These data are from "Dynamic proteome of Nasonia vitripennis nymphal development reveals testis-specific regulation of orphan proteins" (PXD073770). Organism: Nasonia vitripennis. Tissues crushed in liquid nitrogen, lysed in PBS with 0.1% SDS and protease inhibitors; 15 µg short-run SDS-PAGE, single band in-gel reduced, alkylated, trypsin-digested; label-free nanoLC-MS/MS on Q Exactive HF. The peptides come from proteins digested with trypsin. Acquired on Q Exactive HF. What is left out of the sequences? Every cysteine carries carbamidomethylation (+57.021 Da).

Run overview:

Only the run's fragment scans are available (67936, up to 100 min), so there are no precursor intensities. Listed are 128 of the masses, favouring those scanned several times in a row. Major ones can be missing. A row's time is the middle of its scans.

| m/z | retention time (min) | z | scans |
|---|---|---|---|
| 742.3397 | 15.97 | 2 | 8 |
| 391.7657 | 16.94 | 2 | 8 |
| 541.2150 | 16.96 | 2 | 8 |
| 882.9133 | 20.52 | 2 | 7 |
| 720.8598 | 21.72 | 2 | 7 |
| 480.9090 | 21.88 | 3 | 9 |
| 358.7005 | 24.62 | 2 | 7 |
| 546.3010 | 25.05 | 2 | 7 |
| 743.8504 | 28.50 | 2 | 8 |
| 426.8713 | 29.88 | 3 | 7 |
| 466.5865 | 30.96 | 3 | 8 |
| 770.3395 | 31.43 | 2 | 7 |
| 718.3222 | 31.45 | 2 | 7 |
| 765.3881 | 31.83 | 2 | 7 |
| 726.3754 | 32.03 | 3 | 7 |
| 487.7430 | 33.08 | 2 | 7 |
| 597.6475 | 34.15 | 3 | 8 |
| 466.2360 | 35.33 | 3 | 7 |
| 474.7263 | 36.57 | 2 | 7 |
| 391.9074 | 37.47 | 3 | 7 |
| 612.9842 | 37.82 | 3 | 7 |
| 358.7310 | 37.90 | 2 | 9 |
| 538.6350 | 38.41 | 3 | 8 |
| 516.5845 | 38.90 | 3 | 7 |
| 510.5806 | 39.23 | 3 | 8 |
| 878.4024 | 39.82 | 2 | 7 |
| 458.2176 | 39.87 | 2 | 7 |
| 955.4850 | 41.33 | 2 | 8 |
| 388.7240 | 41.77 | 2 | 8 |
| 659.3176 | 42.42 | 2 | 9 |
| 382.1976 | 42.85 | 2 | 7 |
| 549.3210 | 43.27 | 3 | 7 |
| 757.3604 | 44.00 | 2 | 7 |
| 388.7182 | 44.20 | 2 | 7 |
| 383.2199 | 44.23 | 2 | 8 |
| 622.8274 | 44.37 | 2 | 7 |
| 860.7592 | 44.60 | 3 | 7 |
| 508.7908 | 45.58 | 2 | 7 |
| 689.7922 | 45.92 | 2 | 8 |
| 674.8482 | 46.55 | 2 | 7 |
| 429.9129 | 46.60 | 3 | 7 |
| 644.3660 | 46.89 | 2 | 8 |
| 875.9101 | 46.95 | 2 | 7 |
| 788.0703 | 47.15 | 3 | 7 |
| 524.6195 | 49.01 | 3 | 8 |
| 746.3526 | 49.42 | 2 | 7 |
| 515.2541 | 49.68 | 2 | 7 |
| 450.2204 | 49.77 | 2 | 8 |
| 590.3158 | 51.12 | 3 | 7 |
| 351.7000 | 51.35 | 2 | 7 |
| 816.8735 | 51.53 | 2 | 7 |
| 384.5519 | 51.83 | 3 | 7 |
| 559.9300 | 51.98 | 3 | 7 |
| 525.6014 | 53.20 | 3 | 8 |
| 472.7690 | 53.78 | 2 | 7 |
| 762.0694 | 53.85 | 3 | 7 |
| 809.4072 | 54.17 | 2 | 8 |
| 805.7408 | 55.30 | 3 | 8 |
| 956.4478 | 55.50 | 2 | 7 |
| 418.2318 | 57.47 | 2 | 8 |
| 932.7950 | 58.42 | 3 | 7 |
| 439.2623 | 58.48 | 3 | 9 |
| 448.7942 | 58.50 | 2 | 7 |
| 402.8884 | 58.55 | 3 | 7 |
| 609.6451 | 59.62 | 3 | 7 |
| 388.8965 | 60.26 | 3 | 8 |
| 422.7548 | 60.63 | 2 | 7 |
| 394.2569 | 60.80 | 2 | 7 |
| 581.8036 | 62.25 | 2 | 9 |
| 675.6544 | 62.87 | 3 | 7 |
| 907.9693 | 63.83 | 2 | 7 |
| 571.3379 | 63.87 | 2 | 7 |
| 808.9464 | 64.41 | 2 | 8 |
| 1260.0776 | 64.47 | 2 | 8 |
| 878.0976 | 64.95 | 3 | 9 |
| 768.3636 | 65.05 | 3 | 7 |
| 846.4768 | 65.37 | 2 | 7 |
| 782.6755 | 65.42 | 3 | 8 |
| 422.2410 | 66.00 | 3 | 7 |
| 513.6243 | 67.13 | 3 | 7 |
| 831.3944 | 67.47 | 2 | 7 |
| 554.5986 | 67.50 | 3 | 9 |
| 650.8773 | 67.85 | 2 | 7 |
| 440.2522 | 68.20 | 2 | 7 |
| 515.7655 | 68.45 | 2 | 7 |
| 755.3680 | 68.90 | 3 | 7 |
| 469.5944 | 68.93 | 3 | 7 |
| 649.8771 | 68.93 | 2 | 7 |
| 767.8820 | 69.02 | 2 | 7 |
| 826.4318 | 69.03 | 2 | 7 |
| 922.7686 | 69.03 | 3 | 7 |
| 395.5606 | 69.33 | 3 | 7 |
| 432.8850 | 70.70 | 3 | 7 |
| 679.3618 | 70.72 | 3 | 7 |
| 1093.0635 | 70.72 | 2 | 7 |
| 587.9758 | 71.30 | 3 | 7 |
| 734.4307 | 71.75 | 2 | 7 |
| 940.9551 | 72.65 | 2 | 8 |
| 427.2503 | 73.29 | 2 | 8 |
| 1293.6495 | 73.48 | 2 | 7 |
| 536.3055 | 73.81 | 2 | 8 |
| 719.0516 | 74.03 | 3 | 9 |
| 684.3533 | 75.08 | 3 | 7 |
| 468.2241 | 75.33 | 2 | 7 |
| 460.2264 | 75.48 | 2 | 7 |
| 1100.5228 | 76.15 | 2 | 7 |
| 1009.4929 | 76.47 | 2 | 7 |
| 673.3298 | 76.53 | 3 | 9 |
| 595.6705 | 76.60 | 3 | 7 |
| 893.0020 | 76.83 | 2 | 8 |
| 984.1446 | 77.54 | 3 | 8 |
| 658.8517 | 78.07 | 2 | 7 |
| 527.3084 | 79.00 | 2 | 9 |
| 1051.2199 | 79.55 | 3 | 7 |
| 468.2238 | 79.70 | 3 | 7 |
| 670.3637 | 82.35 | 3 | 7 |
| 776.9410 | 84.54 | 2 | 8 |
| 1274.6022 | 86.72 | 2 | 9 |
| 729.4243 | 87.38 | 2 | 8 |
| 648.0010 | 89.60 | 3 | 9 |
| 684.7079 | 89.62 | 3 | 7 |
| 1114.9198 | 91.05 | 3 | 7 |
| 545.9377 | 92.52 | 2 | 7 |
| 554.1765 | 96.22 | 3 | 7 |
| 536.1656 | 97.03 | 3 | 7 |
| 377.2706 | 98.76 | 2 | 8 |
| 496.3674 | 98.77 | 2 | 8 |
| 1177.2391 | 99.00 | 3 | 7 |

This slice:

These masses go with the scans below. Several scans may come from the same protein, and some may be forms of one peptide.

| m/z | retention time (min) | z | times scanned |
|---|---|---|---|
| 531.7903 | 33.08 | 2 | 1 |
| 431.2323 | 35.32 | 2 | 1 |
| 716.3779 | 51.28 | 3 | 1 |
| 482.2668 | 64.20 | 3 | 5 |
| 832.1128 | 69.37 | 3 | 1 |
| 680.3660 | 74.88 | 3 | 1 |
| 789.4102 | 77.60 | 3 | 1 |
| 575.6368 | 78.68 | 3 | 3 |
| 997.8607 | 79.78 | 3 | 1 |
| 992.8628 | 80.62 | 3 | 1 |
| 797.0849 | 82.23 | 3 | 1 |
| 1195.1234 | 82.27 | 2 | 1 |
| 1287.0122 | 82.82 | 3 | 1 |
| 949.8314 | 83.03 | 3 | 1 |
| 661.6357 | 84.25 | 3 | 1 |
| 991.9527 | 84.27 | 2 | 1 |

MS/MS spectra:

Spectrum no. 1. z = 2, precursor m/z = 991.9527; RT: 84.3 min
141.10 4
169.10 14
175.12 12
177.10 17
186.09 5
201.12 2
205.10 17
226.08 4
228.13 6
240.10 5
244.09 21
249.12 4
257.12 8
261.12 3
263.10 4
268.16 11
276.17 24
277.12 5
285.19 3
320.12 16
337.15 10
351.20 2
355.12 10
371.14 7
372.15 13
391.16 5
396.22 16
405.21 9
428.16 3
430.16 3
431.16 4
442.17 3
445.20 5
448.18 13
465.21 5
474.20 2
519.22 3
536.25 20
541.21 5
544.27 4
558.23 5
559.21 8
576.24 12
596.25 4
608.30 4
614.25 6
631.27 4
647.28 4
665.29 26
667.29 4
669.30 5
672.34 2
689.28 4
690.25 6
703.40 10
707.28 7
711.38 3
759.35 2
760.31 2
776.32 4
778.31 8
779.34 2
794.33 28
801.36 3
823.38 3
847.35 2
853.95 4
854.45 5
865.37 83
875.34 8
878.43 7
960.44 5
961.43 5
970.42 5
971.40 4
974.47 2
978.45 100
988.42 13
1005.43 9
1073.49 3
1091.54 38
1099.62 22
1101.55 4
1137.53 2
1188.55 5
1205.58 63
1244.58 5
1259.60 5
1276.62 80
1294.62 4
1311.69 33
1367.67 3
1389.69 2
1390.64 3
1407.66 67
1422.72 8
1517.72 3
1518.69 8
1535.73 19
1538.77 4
Fragment assignments: y1 (175.12) | y2 (276.17) | y3 (405.21) | y4 (536.25) | y5 (665.29) | y6 (794.33) | y7 (865.37) | y8 (978.45) | y9 (1091.54) | y10 (1205.58) | y11 (1276.62) | y12 (1407.66) | y13 (1535.73) | b2 (205.10) | b3 (320.12) | b4 (448.18) | b5 (576.24) | b6 (707.28) | b7 (778.31) | y4-NH3 (519.22) | y5-H2O (647.28) | y6-H2O (776.32) | y7-H2O (847.35) | y8-H2O (960.44) | y8-NH3 (961.43) | y10-NH3 (1188.55) | y11-NH3 (1259.60) | y12-NH3 (1390.64) | y13-NH3 (1518.69) | y13-H2O++ (759.35) | y14-H2O++ (823.38) | b4-NH3 (431.16) | b5-H2O (558.23) | b5-NH3 (559.21) | b6-H2O (689.28) | b6-NH3 (690.25) | b7-H2O (760.31) | b8-NH3 (875.34) | b9-NH3 (988.42) | a2 (177.10) | internal AN (186.09) | internal NI (228.13) | internal DQ (244.09) | internal QQ (257.12) | internal FD (263.10) | internal DQQ (372.15) | internal FDQ (391.16)
Candidates, best first: {"GFDQQMANIIAEEMETR": "99%"}
From: thioredoxin-disulfide reductase (NADPH) (A0A7M7J5Q8)
Probably mixed in: FEPAVQPDPWIGVLDATK/2 at m/z 992.02, with b2 (277.12) | b5 (544.27) | y7 (703.40) | y10 (1099.62) | y12 (1311.69)

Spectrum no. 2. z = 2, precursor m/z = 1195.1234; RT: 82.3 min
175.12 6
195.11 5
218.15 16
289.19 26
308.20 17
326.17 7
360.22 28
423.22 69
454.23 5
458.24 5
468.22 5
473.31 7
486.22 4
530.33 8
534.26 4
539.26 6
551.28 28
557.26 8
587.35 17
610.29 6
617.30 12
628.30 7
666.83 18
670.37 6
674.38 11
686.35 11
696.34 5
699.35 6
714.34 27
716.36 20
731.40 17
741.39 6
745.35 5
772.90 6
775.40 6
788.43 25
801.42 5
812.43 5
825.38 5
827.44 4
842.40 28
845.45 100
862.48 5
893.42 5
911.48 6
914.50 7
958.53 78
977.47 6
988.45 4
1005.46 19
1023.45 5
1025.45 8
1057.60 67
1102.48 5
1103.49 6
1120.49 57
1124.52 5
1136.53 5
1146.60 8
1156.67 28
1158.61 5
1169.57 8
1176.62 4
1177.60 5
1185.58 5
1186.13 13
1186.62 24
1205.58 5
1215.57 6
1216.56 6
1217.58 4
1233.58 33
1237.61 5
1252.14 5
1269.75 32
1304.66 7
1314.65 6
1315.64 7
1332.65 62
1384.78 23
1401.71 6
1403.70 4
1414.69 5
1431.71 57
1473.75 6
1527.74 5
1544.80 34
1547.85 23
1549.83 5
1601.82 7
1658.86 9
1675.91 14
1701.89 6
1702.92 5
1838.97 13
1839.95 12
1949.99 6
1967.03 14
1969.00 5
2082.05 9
Fragment assignments: y2 (218.15) | y3 (289.19) | y4 (360.22) | y5 (473.31) | y6 (530.33) | y7 (587.35) | y8 (674.38) | y9 (731.40) | y10 (788.43) | y11 (845.45) | y12 (958.53) | y13 (1057.60) | y14 (1156.67) | y15 (1269.75) | y16 (1384.78) | y17 (1547.85) | y18 (1675.91) | y19 (1838.97) | y20 (1967.03) | y21 (2082.05) | y23++ (1146.60) | b2 (195.11) | b3 (308.20) | b4 (423.22) | b5 (551.28) | b6 (714.34) | b7 (842.40) | b8 (1005.46) | b9 (1120.49) | b10 (1233.58) | b11 (1332.65) | b12 (1431.71) | b13 (1544.80) | b14 (1601.82) | y11-H2O (827.44) | y19-NH3++ (911.48) | y20-NH3 (1949.99) | b5-NH3 (534.26) | b6-H2O (696.34) | b7-NH3 (825.38) | b9-H2O (1102.48) | b10-H2O (1215.57) | b10-NH3 (1216.56) | b11-H2O (1314.65) | b12-NH3 (1414.69) | a6 (686.35) | a8 (977.47) | a10 (1205.58) | a11 (1304.66) | parent-H2O++ (1186.13) | parent-NH3++ (1186.62) | internal PID (326.17) | internal PIDQ (454.23) | internal PIDQY (617.30) | internal PIDQYQ (745.35) | b9-H2O M+1 (1103.49)
Candidates, best first: {"PPIDQYQYDLVVLGGGSGGLAAAK": "99%"}
From: a variant or close relative of thioredoxin-disulfide reductase (NADPH) (A0A7M7J5Q8)

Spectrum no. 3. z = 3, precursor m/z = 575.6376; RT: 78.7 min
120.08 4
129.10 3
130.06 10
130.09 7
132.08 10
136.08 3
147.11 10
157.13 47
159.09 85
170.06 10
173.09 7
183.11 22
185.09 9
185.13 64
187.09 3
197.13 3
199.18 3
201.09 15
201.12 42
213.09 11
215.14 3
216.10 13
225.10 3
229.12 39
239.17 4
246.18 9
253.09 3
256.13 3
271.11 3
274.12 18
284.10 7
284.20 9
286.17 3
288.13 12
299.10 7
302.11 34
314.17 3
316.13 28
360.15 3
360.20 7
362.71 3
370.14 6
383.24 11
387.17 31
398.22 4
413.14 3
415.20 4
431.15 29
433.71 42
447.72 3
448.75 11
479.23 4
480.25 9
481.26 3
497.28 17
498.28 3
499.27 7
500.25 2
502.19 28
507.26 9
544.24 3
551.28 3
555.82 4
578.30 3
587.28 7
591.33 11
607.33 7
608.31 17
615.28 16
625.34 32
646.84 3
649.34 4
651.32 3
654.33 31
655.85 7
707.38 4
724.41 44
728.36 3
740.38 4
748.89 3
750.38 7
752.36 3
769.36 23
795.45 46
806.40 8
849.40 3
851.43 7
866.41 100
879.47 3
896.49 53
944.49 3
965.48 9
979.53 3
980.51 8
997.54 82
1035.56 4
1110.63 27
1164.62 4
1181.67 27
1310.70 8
Fragment assignments: y1 (147.11) | y2 (246.18) | y3 (383.24) | y4 (497.28) | y5 (625.34) | y6 (724.41) | y6++ (362.71) | y7 (795.45) | y7++ (398.22) | y8 (896.49) | y8++ (448.75) | y9 (997.54) | y9++ (499.27) | y10 (1110.63) | y10++ (555.82) | y11 (1181.67) | y11++ (591.33) | y12 (1310.70) | y12++ (655.85) | y13++ (748.89) | y14++ (806.40) | b2 (229.12) | b3 (415.20) | b4 (544.24) | b5 (615.28) | b6 (728.36) | y1-H2O (129.10) | y1-NH3 (130.09) | y5-NH3 (608.31) | y6-NH3 (707.38) | y8-NH3 (879.47) | y9-H2O (979.53) | y9-NH3 (980.51) | y11-NH3 (1164.62) | y13-NH3++ (740.38) | a2 (201.12) | a5 (587.28) | internal AL-CO (157.13) | internal TA (173.09) | internal AL (185.13) | internal LT-H2O (197.13) | internal EA (201.09) | internal LT (215.14) | internal DW-CO (274.12) | internal ALT (286.17) | internal WE-CO (288.13) | internal DW (302.11) | internal EAL (314.17) | internal WE (316.13) | internal WEA (387.17) | internal DWE-H2O (413.14) | internal DWE (431.15) | internal WEAL (500.25) | internal DWEA (502.19) | immonium W (159.09)
Candidates, best first: {"IDWEALTTAVQNHVK": "99%"}
From: thioredoxin-disulfide reductase (NADPH) (A0A7M7J5Q8)

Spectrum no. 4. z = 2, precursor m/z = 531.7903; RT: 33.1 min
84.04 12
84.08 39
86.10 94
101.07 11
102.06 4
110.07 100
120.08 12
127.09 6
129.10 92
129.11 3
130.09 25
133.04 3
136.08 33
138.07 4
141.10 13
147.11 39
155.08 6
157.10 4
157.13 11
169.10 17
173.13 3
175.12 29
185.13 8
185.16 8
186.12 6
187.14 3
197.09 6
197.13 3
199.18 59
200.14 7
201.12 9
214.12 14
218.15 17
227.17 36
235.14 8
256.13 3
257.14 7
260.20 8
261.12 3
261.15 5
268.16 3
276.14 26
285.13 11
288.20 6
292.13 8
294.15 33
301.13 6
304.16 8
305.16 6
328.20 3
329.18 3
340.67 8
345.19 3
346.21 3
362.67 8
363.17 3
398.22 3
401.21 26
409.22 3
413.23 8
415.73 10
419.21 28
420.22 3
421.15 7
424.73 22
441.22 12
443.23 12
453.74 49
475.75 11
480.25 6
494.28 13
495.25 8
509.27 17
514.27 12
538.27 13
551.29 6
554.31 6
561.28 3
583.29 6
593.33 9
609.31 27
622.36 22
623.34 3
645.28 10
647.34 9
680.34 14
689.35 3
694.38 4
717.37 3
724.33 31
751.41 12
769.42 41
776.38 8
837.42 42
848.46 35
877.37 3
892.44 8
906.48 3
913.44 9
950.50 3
Fragment assignments: y1 (147.11) | y2 (218.15) | y3 (346.21) | y4 (509.27) | y5 (622.36) | y6 (769.42) | y7 (906.48) | y7++ (453.74) | b2 (157.10) | b3 (294.15) | b4 (441.22) | b5 (554.31) | b6 (717.37) | y1-NH3 (130.09) | y2-H2O (200.14) | y2-NH3 (201.12) | y3-H2O (328.20) | y3-NH3 (329.18) | b3-H2O (276.14) | a2 (129.10) | a4 (413.23) | internal HF-CO (257.14) | internal HF (285.13) | internal YQ (292.13) | internal YQA (363.17) | internal HFI (398.22) | internal HFIY (561.28) | immonium Q-NH3 (84.04) | immonium K-NH3 (84.08) | immonium L/I (86.10) | immonium Q (101.07) | immonium H (110.07) | immonium F (120.08) | immonium Y (136.08)
Candidates, best first: {"GVHFIYQAK": "99%"}
From: thioredoxin-disulfide reductase (NADPH) (A0A7M7J5Q8)

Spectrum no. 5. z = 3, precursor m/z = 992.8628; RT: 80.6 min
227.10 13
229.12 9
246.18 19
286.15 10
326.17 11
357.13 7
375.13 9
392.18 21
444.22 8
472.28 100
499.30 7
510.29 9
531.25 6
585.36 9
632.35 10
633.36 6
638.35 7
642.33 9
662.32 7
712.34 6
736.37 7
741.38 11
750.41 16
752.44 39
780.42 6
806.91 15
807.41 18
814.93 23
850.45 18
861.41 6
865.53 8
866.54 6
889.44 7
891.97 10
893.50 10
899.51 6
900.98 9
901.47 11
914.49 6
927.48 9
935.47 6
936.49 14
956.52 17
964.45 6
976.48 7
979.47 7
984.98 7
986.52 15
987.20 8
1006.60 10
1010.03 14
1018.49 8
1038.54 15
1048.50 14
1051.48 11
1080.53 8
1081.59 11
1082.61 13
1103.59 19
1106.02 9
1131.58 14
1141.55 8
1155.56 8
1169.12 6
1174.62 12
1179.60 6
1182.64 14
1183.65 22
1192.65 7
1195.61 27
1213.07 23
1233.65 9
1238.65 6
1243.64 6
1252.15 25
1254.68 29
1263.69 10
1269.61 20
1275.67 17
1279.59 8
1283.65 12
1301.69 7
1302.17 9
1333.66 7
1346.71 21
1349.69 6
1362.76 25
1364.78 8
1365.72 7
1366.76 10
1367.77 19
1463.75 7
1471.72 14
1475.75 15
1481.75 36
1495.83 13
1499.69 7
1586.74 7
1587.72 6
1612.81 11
Fragment assignments: y2 (246.18) | y4 (472.28) | y5 (585.36) | y7 (899.51) | y8 (956.52) | y9 (1103.59) | y10 (1174.62) | y11 (1275.67) | y12 (1346.71) | y13 (1475.75) | y14 (1612.81) | y14++ (806.91) | y16++ (891.97) | y18++ (984.98) | y22++ (1169.12) | y24++ (1301.69) | b4 (510.29) | b5 (638.35) | b7 (780.42) | b8 (893.50) | b9 (1006.60) | b11 (1192.65) | b12 (1263.69) | b12++ (632.35) | b13 (1362.76) | b14++ (750.41) | b15++ (814.93) | b16++ (850.45) | b17++ (900.98) | b18++ (936.49) | b19++ (1010.03) | b20++ (1038.54) | b21++ (1131.58) | b22++ (1195.61) | b23++ (1252.15) | y18-NH3++ (976.48) | b18-H2O++ (927.48) | b23-NH3++ (1243.64) | parent-NH3+++ (986.52) | internal PE (227.10) | internal EV (229.12) | internal PEV (326.17) | y14++ M+1 (807.41) | b17++ M+1 (901.47)
Candidates, best first: {"KLMHQAALLGEAVHEATAFGWQIPEVK isolated at M+2": "99%"}
From: thioredoxin-disulfide reductase (NADPH) (A0A7M7J5Q8)

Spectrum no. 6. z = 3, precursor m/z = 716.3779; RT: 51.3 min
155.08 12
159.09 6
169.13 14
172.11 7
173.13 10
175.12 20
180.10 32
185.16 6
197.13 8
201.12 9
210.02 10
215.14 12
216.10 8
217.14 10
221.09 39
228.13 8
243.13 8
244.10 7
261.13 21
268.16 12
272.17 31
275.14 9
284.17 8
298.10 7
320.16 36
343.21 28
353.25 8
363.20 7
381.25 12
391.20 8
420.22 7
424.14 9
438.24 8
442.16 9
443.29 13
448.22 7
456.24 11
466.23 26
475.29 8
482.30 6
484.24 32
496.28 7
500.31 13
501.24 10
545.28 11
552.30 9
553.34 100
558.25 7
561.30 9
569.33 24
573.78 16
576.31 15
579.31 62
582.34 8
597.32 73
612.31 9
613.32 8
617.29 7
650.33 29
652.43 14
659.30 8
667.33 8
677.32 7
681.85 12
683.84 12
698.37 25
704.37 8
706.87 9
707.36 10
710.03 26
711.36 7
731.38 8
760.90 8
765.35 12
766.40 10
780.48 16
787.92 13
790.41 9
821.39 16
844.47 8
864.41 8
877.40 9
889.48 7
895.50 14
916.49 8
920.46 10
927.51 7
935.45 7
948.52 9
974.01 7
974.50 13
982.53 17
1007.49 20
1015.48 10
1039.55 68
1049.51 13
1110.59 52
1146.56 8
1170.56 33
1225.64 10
Fragment assignments: y2 (284.17) | y5 (582.34) | y9 (1039.55) | y10 (1225.64) | y10++ (613.32) | y11++ (681.85) | y12++ (731.38) | y13++ (787.92) | y14++ (844.47) | y16++ (916.49) | y17++ (974.01) | b3-NH3 (298.10) | b5-NH3 (442.16) | b7-H2O (667.33) | b8-H2O (766.40) | b10-H2O++ (545.28) | a2 (172.11) | parent-H2O+++ (710.03) | immonium W (159.09) | y17++ M+1 (974.50)
Candidates, best first: {"QADGSILVHWVDKDGQIHK isolated at M+1": "98%"}
From: thioredoxin-disulfide reductase (NADPH) (A0A7M7J5Q8)

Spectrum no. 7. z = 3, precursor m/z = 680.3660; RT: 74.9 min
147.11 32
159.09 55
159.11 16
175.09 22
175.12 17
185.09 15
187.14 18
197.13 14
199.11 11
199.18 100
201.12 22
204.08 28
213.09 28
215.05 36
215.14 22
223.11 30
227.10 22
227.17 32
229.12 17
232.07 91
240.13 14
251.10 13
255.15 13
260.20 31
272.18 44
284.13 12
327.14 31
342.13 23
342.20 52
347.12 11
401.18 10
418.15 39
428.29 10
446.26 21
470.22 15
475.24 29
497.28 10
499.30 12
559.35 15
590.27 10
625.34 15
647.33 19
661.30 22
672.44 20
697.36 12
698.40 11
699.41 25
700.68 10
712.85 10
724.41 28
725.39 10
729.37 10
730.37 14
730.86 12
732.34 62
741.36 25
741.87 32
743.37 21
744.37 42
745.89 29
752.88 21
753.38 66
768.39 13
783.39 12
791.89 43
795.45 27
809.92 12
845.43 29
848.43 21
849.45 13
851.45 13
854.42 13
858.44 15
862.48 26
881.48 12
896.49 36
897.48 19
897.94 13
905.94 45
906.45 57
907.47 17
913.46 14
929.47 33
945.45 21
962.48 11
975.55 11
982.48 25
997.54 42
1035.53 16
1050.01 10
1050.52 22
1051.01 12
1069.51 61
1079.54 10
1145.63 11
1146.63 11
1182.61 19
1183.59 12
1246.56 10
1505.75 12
Relative to scan 3, this peptide measures about 314.19 Da heavier. The peaks in common include that scan's y1, y4, y5, y6, y7, y8 and y9. Moved by the same mass: that scan's b4 to 858.44 (b7 here), b5 to 929.47 (b8 here).
Fragment assignments: y1 (147.11) | y4 (497.28) | y5 (625.34) | y6 (724.41) | y7 (795.45) | y8 (896.49) | y9 (997.54) | b4 (428.29) | b7 (858.44) | b8 (929.47) | a2 (159.11) | immonium W (159.09)
Candidates, best first: {"SVKIDWEALTTAVQNHVK": "99%"}
From: thioredoxin-disulfide reductase (NADPH) (A0A7M7J5Q8)
Probably mixed in: LLDLTGNQISHIAADNWR/3 at m/z 679.69, with y1 (175.12) | b2 (227.17) | b3 (342.20) | y3 (475.24) | y4 (590.27) | y5 (661.30) | y6 (732.34) | y7 (845.43) | y8 (982.48) | y9 (1069.51)

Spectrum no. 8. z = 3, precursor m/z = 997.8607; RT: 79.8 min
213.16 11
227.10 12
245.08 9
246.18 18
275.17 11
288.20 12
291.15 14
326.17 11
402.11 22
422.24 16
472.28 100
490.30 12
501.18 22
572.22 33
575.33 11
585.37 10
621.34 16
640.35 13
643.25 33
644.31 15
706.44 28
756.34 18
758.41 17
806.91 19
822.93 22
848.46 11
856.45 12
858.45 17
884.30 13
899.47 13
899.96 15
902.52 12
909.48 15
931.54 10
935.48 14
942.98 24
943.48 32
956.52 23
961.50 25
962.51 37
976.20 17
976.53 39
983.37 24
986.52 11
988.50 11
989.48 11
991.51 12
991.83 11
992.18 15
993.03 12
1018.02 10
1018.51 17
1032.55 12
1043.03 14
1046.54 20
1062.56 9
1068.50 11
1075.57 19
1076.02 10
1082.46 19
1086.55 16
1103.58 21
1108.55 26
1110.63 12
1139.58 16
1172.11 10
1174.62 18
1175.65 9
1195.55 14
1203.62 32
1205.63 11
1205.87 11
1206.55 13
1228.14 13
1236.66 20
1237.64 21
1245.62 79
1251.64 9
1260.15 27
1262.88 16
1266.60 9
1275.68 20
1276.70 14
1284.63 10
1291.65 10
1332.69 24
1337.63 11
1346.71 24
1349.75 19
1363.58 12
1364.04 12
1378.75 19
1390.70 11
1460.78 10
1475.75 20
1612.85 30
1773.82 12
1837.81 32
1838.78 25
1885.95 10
Fragment assignments: y2 (246.18) | y4 (472.28) | y5 (585.37) | y8 (956.52) | y9 (1103.58) | y10 (1174.62) | y11 (1275.68) | y12 (1346.71) | y13 (1475.75) | y14++ (806.91) | y15++ (856.45) | b12++ (640.35) | b13 (1378.75) | b14++ (758.41) | b15++ (822.93) | b16++ (858.45) | b19++ (1018.02) | b20++ (1046.54) | b21++ (1139.58) | b22++ (1203.62) | b23++ (1260.15) | y9-NH3 (1086.55) | b10-NH3 (1062.56) | b17-H2O++ (899.96) | b18-H2O++ (935.48) | b23-NH3++ (1251.64) | parent-CH4SO+++ (976.20) | parent-H2O+++ (991.51) | parent-NH3+++ (991.83) | internal PEV (326.17) | parent-CH4SO+++ M+1 (976.53)
Candidates, best first: {"KLM[Oxidation]HQAALLGEAVHEATAFGWQIPEVK isolated at M+1": "98%"}
From: thioredoxin-disulfide reductase (NADPH) (A0A7M7J5Q8)

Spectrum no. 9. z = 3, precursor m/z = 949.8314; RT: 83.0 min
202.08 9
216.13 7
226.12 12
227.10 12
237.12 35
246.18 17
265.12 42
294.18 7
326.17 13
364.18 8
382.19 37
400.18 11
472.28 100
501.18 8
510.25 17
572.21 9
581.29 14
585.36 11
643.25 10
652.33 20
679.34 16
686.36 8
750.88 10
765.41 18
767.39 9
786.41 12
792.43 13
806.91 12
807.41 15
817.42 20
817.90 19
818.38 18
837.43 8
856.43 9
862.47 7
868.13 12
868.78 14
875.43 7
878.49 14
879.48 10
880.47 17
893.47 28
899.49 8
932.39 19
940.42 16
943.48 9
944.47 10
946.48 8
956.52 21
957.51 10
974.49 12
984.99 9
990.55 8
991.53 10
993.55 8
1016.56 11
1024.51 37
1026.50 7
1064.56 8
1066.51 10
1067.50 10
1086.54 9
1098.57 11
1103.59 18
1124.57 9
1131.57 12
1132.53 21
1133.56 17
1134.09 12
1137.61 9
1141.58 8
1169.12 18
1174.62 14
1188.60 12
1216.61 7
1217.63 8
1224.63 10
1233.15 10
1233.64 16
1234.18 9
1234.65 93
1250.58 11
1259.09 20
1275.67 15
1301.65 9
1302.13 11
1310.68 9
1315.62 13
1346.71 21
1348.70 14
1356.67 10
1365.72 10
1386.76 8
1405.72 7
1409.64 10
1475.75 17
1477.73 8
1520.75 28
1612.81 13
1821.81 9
Fragment assignments: y2 (246.18) | y4 (472.28) | y5 (585.36) | y7 (899.49) | y8 (956.52) | y9 (1103.59) | y10 (1174.62) | y11 (1275.67) | y12 (1346.71) | y13 (1475.75) | y14 (1612.81) | y14++ (806.91) | y15++ (856.43) | y18++ (984.99) | y22++ (1169.12) | y23++ (1233.15) | b3 (382.19) | b4 (510.25) | b5 (581.29) | b6 (652.33) | b7 (765.41) | b8 (878.49) | b10 (1064.56) | b12 (1234.65) | b13++ (686.36) | b14++ (750.88) | b15++ (786.41) | b19++ (974.49) | b21++ (1131.57) | y21-H2O++ (1124.57) | y23-NH3++ (1224.63) | b3-H2O (364.18) | b12-NH3 (1217.63) | parent-H2O+++ (943.48) | internal PE (227.10) | internal PEV (326.17) | y14++ M+1 (807.41) | y23++ M+1 (1233.64)
Candidates, best first: {"LMHQAALLGEAVHEATAFGWQIPEVK isolated at M+1": "99%"}
From: thioredoxin-disulfide reductase (NADPH) (A0A7M7J5Q8)

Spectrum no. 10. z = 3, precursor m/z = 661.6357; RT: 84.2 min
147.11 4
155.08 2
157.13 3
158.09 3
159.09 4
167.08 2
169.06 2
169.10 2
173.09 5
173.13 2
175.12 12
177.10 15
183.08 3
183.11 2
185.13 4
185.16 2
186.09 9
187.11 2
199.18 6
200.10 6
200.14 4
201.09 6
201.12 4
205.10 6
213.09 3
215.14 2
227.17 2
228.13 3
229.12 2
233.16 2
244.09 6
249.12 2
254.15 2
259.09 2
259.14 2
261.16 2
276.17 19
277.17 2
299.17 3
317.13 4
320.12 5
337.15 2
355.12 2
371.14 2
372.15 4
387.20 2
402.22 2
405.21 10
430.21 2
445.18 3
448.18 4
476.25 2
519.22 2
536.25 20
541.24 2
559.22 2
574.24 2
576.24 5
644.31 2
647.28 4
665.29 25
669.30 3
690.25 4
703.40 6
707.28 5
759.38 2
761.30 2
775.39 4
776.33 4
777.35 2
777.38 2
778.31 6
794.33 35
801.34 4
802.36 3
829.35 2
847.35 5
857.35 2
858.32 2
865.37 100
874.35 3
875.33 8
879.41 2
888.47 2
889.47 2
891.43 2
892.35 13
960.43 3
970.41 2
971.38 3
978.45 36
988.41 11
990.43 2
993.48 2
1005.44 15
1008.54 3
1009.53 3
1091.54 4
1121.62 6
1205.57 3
Same neutral mass as scan 1, at another charge and at about the same time. Shared peaks include that scan's y3, y4, y5, y6, y7, y8, y9 and y10.
Fragment assignments: y1 (175.12) | y2 (276.17) | y3 (405.21) | y4 (536.25) | y5 (665.29) | y6 (794.33) | y7 (865.37) | y8 (978.45) | y9 (1091.54) | y10 (1205.57) | b2 (205.10) | b3 (320.12) | b4 (448.18) | b5 (576.24) | b6 (707.28) | b7 (778.31) | b8 (892.35) | b9 (1005.44) | y1-NH3 (158.09) | y2-NH3 (259.14) | y3-H2O (387.20) | y4-NH3 (519.22) | y5-H2O (647.28) | y6-H2O (776.33) | y7-H2O (847.35) | y8-H2O (960.43) | b5-NH3 (559.22) | b6-NH3 (690.25) | b7-NH3 (761.30) | b8-H2O (874.35) | b8-NH3 (875.33) | b9-NH3 (988.41) | a2 (177.10) | internal IA-CO (157.13) | internal AE-CO (173.09) | internal AE-H2O (183.08) | internal IA (185.13) | internal AN (186.09) | internal II-CO (199.18) | internal NI-CO (200.14) | internal AE (201.09) | internal II (227.17) | internal NI (228.13) | internal DQ (244.09) | internal EE (259.09) | internal ANI (299.17) | internal MAN (317.13) | internal DQQ (372.15) | internal MANI (430.21) | internal QMAN (445.18)
Candidates, best first: {"GFDQQMANIIAEEMETR": "99%"}
From: thioredoxin-disulfide reductase (NADPH) (A0A7M7J5Q8)

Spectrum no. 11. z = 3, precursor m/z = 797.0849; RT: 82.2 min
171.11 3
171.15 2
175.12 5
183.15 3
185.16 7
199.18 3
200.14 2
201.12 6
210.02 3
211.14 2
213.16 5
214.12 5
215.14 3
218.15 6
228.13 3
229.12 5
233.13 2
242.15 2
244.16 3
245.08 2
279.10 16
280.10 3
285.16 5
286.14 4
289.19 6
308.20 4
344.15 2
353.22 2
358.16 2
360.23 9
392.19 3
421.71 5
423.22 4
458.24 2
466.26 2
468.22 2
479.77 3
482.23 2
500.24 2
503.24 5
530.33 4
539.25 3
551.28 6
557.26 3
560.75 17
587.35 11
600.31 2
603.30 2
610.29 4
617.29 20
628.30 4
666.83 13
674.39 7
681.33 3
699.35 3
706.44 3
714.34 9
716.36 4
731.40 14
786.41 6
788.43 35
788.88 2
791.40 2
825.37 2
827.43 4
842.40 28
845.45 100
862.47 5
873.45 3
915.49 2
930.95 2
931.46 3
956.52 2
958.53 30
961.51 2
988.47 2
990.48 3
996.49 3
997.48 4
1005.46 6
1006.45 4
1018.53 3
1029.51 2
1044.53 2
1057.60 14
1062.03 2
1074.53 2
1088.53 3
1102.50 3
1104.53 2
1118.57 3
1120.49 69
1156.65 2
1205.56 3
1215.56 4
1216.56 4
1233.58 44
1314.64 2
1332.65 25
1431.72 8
Same neutral mass as scan 2, in a different charge state and at about the same time. Recurring here: that scan's y6, y7, y8, y9, y10, y11, y12 and y13.
Fragment assignments: y2 (218.15) | y3 (289.19) | y4 (360.23) | y6 (530.33) | y7 (587.35) | y8 (674.39) | y9 (731.40) | y10 (788.43) | y11 (845.45) | y12 (958.53) | y12++ (479.77) | y13 (1057.60) | b3 (308.20) | b4 (423.22) | b5 (551.28) | b6 (714.34) | b7 (842.40) | b8 (1005.46) | b9 (1120.49) | b10 (1233.58) | b11 (1332.65) | b12 (1431.72) | y2-H2O (200.14) | y2-NH3 (201.12) | y11-H2O (827.43) | b7-NH3 (825.37) | b10-H2O (1215.56) | b10-NH3 (1216.56) | b11-H2O (1314.64) | internal LG (171.11) | internal PI-CO (183.15) | internal LV-CO (185.16) | internal PI (211.14) | internal LV (213.16) | internal AAA (214.12) | internal LGG (228.13) | internal ID (229.12) | internal GLA (242.15) | internal YD (279.10) | internal LGGG (285.16) | internal PIDQY (617.29)
Candidates, best first: {"PPIDQYQYDLVVLGGGSGGLAAAK": "99%"}
From: a variant or close relative of thioredoxin-disulfide reductase (NADPH) (A0A7M7J5Q8)

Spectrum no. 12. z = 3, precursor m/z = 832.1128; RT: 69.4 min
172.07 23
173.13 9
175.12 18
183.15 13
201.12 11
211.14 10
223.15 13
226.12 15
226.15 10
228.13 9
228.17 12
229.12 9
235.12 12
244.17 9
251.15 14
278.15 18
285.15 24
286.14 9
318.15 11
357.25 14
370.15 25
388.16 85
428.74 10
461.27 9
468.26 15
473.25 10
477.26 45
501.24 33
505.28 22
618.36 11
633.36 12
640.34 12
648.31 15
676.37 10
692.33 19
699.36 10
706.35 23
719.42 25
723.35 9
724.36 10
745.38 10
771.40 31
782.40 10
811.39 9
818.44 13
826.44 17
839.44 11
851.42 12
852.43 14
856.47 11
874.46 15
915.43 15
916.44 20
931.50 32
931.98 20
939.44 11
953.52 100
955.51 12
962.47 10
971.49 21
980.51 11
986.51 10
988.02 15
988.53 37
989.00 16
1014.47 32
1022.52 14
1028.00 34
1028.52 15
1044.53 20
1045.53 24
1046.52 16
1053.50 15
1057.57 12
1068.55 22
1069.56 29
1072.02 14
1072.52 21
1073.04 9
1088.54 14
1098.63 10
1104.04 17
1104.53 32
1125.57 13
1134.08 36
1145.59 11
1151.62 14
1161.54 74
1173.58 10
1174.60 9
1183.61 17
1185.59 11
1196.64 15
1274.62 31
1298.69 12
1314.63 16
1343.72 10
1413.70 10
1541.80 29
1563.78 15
Fragment assignments: y2 (278.15) | y5 (505.28) | y6 (618.36) | y7 (719.42) | y8 (856.47) | y8++ (428.74) | y9 (953.52) | y9++ (477.26) | y10 (1068.55) | y11 (1196.64) | y12 (1343.72) | y14 (1563.78) | y14++ (782.40) | y16++ (874.46) | y17++ (931.50) | y18++ (988.02) | y19++ (1069.56) | y20++ (1134.08) | y21++ (1183.61) | b2 (228.17) | b5 (633.36) | b7 (818.44) | b9 (988.53) | b10 (1151.62) | b11 (1298.69) | b13 (1541.80) | b13++ (771.40) | b21++ (1174.60) | y8-NH3 (839.44) | y9-H2O++ (468.26) | y13-NH3++ (745.38) | y20-NH3++ (1125.57) | b2-NH3 (211.14) | b17-H2O++ (986.51) | parent-NH3+++ (826.44) | internal IGG (228.13)
Candidates, best first: {"KVEYINALGYFKDPHTIGGIMK": "99%"}
From: thioredoxin-disulfide reductase (NADPH) (A0A7M7J5Q8)

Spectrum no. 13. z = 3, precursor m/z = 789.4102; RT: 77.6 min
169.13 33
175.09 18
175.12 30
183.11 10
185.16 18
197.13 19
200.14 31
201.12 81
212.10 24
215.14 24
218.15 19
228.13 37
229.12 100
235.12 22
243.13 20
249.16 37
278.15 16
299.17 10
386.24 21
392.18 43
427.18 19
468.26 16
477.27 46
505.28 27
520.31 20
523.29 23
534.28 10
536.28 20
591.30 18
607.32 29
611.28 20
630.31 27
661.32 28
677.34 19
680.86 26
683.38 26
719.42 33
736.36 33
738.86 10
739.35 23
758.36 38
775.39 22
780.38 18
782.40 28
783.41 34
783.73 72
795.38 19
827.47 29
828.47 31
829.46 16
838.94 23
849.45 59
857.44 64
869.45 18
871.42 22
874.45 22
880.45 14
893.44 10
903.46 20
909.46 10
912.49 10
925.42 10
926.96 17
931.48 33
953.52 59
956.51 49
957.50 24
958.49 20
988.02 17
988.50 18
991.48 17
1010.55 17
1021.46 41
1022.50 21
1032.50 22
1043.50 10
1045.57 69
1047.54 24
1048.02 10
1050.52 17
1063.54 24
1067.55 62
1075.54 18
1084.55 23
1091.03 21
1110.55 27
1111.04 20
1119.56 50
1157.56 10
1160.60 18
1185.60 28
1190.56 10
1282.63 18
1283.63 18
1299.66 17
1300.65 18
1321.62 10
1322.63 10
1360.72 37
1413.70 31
Relative to scan 12, the neutral mass is about 128.11 Da lighter. Shared peaks include that scan's y2, y5, y7, y9, y9++, y14++ and y18++. Shifted by that mass, divided by the ion's charge: scan 12's b13 to 1413.70 (b12 here), b21++ to 1110.55 (b20++ here).
Fragment assignments: y2 (278.15) | y5 (505.28) | y7 (719.42) | y9 (953.52) | y9++ (477.27) | y14++ (782.40) | y15++ (838.94) | y18++ (988.02) | b2 (229.12) | b3 (392.18) | b12 (1413.70) | b16++ (931.48) | b18++ (988.50) | b20++ (1110.55) | y9-H2O++ (468.26) | y10-H2O (1050.52) | a2 (201.12) | parent-H2O+++ (783.41) | parent-NH3+++ (783.73) | internal IGG (228.13) | internal INA (299.17)
Candidates, best first: {"VEYINALGYFKDPHTIGGIMK": "99%"}
From: thioredoxin-disulfide reductase (NADPH) (A0A7M7J5Q8)

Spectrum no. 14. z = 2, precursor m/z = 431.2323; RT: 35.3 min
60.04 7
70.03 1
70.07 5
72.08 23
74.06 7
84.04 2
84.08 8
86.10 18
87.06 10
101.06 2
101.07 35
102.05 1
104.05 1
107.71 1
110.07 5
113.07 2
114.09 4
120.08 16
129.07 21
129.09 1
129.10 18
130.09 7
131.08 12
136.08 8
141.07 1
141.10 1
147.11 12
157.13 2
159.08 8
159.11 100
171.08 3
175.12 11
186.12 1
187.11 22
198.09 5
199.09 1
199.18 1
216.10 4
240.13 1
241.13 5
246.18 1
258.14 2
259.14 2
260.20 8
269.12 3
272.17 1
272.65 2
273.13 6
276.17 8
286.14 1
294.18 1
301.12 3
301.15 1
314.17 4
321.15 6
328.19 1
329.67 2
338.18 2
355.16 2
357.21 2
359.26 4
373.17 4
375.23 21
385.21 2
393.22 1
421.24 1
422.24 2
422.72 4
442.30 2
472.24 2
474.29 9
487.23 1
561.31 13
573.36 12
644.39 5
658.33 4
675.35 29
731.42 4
Fragment assignments: y1 (175.12) | y2 (276.17) | y3 (375.23) | y4 (561.31) | y5 (675.35) | y5++ (338.18) | b2 (187.11) | b4 (487.23) | y2-NH3 (259.14) | y4-NH3++ (272.65) | y5-NH3 (658.33) | y5-NH3++ (329.67) | a1 (60.04) | a2 (159.11) | parent-NH3++ (422.72) | immonium V (72.08) | immonium T (74.06) | immonium N (87.06)
Candidates, best first: {"SVNWVTR": "99%"}
From: thioredoxin-disulfide reductase (NADPH) (A0A7M7J5Q8)
Probably mixed in: GASAVDVLK/2 at m/z 430.25, with b2 (129.07) | y1 (147.11) | b3 (216.10) | y2 (260.20) | y3 (359.26) | y4 (474.29) | y5 (573.36) | y6 (644.39)

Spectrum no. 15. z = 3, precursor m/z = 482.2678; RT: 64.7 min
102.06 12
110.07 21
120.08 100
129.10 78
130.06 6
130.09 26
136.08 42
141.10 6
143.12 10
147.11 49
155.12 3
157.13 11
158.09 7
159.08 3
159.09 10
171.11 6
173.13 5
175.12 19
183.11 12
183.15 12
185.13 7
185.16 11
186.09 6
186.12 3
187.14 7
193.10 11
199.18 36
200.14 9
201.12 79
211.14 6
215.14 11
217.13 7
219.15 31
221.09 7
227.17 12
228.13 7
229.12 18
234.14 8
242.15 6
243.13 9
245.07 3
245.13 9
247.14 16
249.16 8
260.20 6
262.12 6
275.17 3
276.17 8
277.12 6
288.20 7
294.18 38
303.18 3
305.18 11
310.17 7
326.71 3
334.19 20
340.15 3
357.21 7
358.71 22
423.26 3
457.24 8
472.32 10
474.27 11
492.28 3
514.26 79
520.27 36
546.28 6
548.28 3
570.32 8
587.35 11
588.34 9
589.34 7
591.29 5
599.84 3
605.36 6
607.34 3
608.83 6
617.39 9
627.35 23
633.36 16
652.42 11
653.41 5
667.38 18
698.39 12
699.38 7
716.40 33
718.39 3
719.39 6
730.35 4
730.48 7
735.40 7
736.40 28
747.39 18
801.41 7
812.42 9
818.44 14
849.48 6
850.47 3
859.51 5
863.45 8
Relative to scan 12, this peptide measures about 1049.53 Da lighter. The peaks in common include scan 12's b5 and b7. Shifted by that mass: scan 12's y12 to 294.18 (y2 here).
Fragment assignments: y1 (147.11) | y2 (294.18) | y3 (457.24) | y4 (514.26) | y5 (627.35) | y6 (698.39) | y7 (812.42) | b3 (357.21) | b4 (520.27) | b5 (633.36) | b6 (747.39) | b7 (818.44) | y1-H2O (129.10) | y1-NH3 (130.09) | y2-H2O (276.17) | b2-NH3 (211.14) | b7-NH3 (801.41) | a4 (492.28) | a5 (605.36) | internal ALG (242.15) | immonium E (102.06) | immonium F (120.08) | immonium Y (136.08)
Candidates, best first: {"KVEYINALGYFK": "99%"}
From: thioredoxin-disulfide reductase (NADPH) (A0A7M7J5Q8)

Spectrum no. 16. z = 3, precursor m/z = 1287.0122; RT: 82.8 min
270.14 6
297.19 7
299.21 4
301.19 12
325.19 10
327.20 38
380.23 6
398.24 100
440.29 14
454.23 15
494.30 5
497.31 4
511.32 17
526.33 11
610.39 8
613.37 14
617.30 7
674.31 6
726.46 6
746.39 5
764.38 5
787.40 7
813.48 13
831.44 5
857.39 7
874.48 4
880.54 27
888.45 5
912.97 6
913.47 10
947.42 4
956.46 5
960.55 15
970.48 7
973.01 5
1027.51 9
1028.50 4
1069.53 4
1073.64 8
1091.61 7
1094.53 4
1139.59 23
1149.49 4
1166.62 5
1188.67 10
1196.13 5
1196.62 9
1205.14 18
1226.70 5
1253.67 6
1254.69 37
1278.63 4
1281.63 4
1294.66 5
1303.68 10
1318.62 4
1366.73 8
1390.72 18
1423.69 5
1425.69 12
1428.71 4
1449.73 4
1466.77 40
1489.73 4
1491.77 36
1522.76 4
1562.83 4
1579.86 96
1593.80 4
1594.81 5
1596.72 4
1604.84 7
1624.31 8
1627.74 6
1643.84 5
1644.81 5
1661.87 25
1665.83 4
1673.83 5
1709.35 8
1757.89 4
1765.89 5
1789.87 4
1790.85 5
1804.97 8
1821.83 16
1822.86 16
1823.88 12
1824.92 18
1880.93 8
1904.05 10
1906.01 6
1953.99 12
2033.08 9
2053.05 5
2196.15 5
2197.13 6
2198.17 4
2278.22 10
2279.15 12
Fragment assignments: y3 (301.19) | y4 (398.24) | y5 (526.33) | y6 (613.37) | y7 (726.46) | y8 (813.48) | y9 (960.55) | y10 (1073.64) | y11 (1188.67) | y12 (1303.68) | y13 (1390.72) | y14 (1491.77) | y14++ (746.39) | y15 (1604.84) | y16 (1661.87) | y16++ (831.44) | y17 (1824.92) | y17++ (912.97) | y18 (1953.99) | y19 (2053.05) | y22++ (1139.59) | y23++ (1196.13) | y31++ (1624.31) | y32++ (1673.83) | y33++ (1709.35) | y34++ (1765.89) | b3 (327.20) | b4 (440.29) | b5 (511.32) | b6 (610.39) | b9 (880.54) | b11 (1091.61) | b12 (1254.69) | b14 (1466.77) | b15 (1579.86) | b18 (1804.97) | b19 (1904.05) | b20 (2033.08) | b21 (2196.15) | b29++ (1522.76) | y4-H2O (380.23) | y16-H2O (1643.84) | b5-NH3 (494.30) | b14-NH3 (1449.73) | b15-NH3 (1562.83) | a3 (299.21) | a12 (1226.70) | internal PGAV (325.19) | internal PGAVE (454.23) | internal PGAVEY (617.30) | y17++ M+1 (913.47)
Candidates, best first: {"NVLIAVGGRPNYPDIPGAVEYGITSDDIFSLSKPPGK isolated at M+2": "99%"}
From: thioredoxin-disulfide reductase (NADPH) (A0A7M7J5Q8)

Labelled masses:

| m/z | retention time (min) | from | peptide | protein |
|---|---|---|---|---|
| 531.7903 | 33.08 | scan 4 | GVHFIYQAK | thioredoxin-disulfide reductase (NADPH) (A0A7M7J5Q8) |
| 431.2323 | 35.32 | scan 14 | SVNWVTR | thioredoxin-disulfide reductase (NADPH) (A0A7M7J5Q8) |
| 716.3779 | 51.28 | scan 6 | QADGSILVHWVDKDGQIHK isolated at M+1 | thioredoxin-disulfide reductase (NADPH) (A0A7M7J5Q8) |
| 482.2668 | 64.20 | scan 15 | KVEYINALGYFK | thioredoxin-disulfide reductase (NADPH) (A0A7M7J5Q8) |
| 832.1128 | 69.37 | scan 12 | KVEYINALGYFKDPHTIGGIMK | thioredoxin-disulfide reductase (NADPH) (A0A7M7J5Q8) |
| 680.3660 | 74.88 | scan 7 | SVKIDWEALTTAVQNHVK | thioredoxin-disulfide reductase (NADPH) (A0A7M7J5Q8) |
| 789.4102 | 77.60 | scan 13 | VEYINALGYFKDPHTIGGIMK | thioredoxin-disulfide reductase (NADPH) (A0A7M7J5Q8) |
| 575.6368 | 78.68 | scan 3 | IDWEALTTAVQNHVK | thioredoxin-disulfide reductase (NADPH) (A0A7M7J5Q8) |
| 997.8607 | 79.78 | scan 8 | KLM[Oxidation]HQAALLGEAVHEATAFGWQIPEVK isolated at M+1 | thioredoxin-disulfide reductase (NADPH) (A0A7M7J5Q8) |
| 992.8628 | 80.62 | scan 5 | KLMHQAALLGEAVHEATAFGWQIPEVK isolated at M+2 | thioredoxin-disulfide reductase (NADPH) (A0A7M7J5Q8) |
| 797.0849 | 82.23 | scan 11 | PPIDQYQYDLVVLGGGSGGLAAAK | a variant or close relative of thioredoxin-disulfide reductase (NADPH) (A0A7M7J5Q8) |
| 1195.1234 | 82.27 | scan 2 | PPIDQYQYDLVVLGGGSGGLAAAK | a variant or close relative of thioredoxin-disulfide reductase (NADPH) (A0A7M7J5Q8) |
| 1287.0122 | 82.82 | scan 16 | NVLIAVGGRPNYPDIPGAVEYGITSDDIFSLSKPPGK isolated at M+2 | thioredoxin-disulfide reductase (NADPH) (A0A7M7J5Q8) |
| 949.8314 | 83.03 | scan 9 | LMHQAALLGEAVHEATAFGWQIPEVK isolated at M+1 | thioredoxin-disulfide reductase (NADPH) (A0A7M7J5Q8) |
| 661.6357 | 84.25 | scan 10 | GFDQQMANIIAEEMETR | thioredoxin-disulfide reductase (NADPH) (A0A7M7J5Q8) |
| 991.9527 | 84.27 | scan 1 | GFDQQMANIIAEEMETR | thioredoxin-disulfide reductase (NADPH) (A0A7M7J5Q8) |

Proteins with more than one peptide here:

- Scans 1, 2, 3, 4, 5, 6, 7, 8, 9, 10, 11, 12, 13, 14, 15 and 16: 13 peptides of thioredoxin-disulfide reductase (NADPH) (A0A7M7J5Q8) or of its close relatives.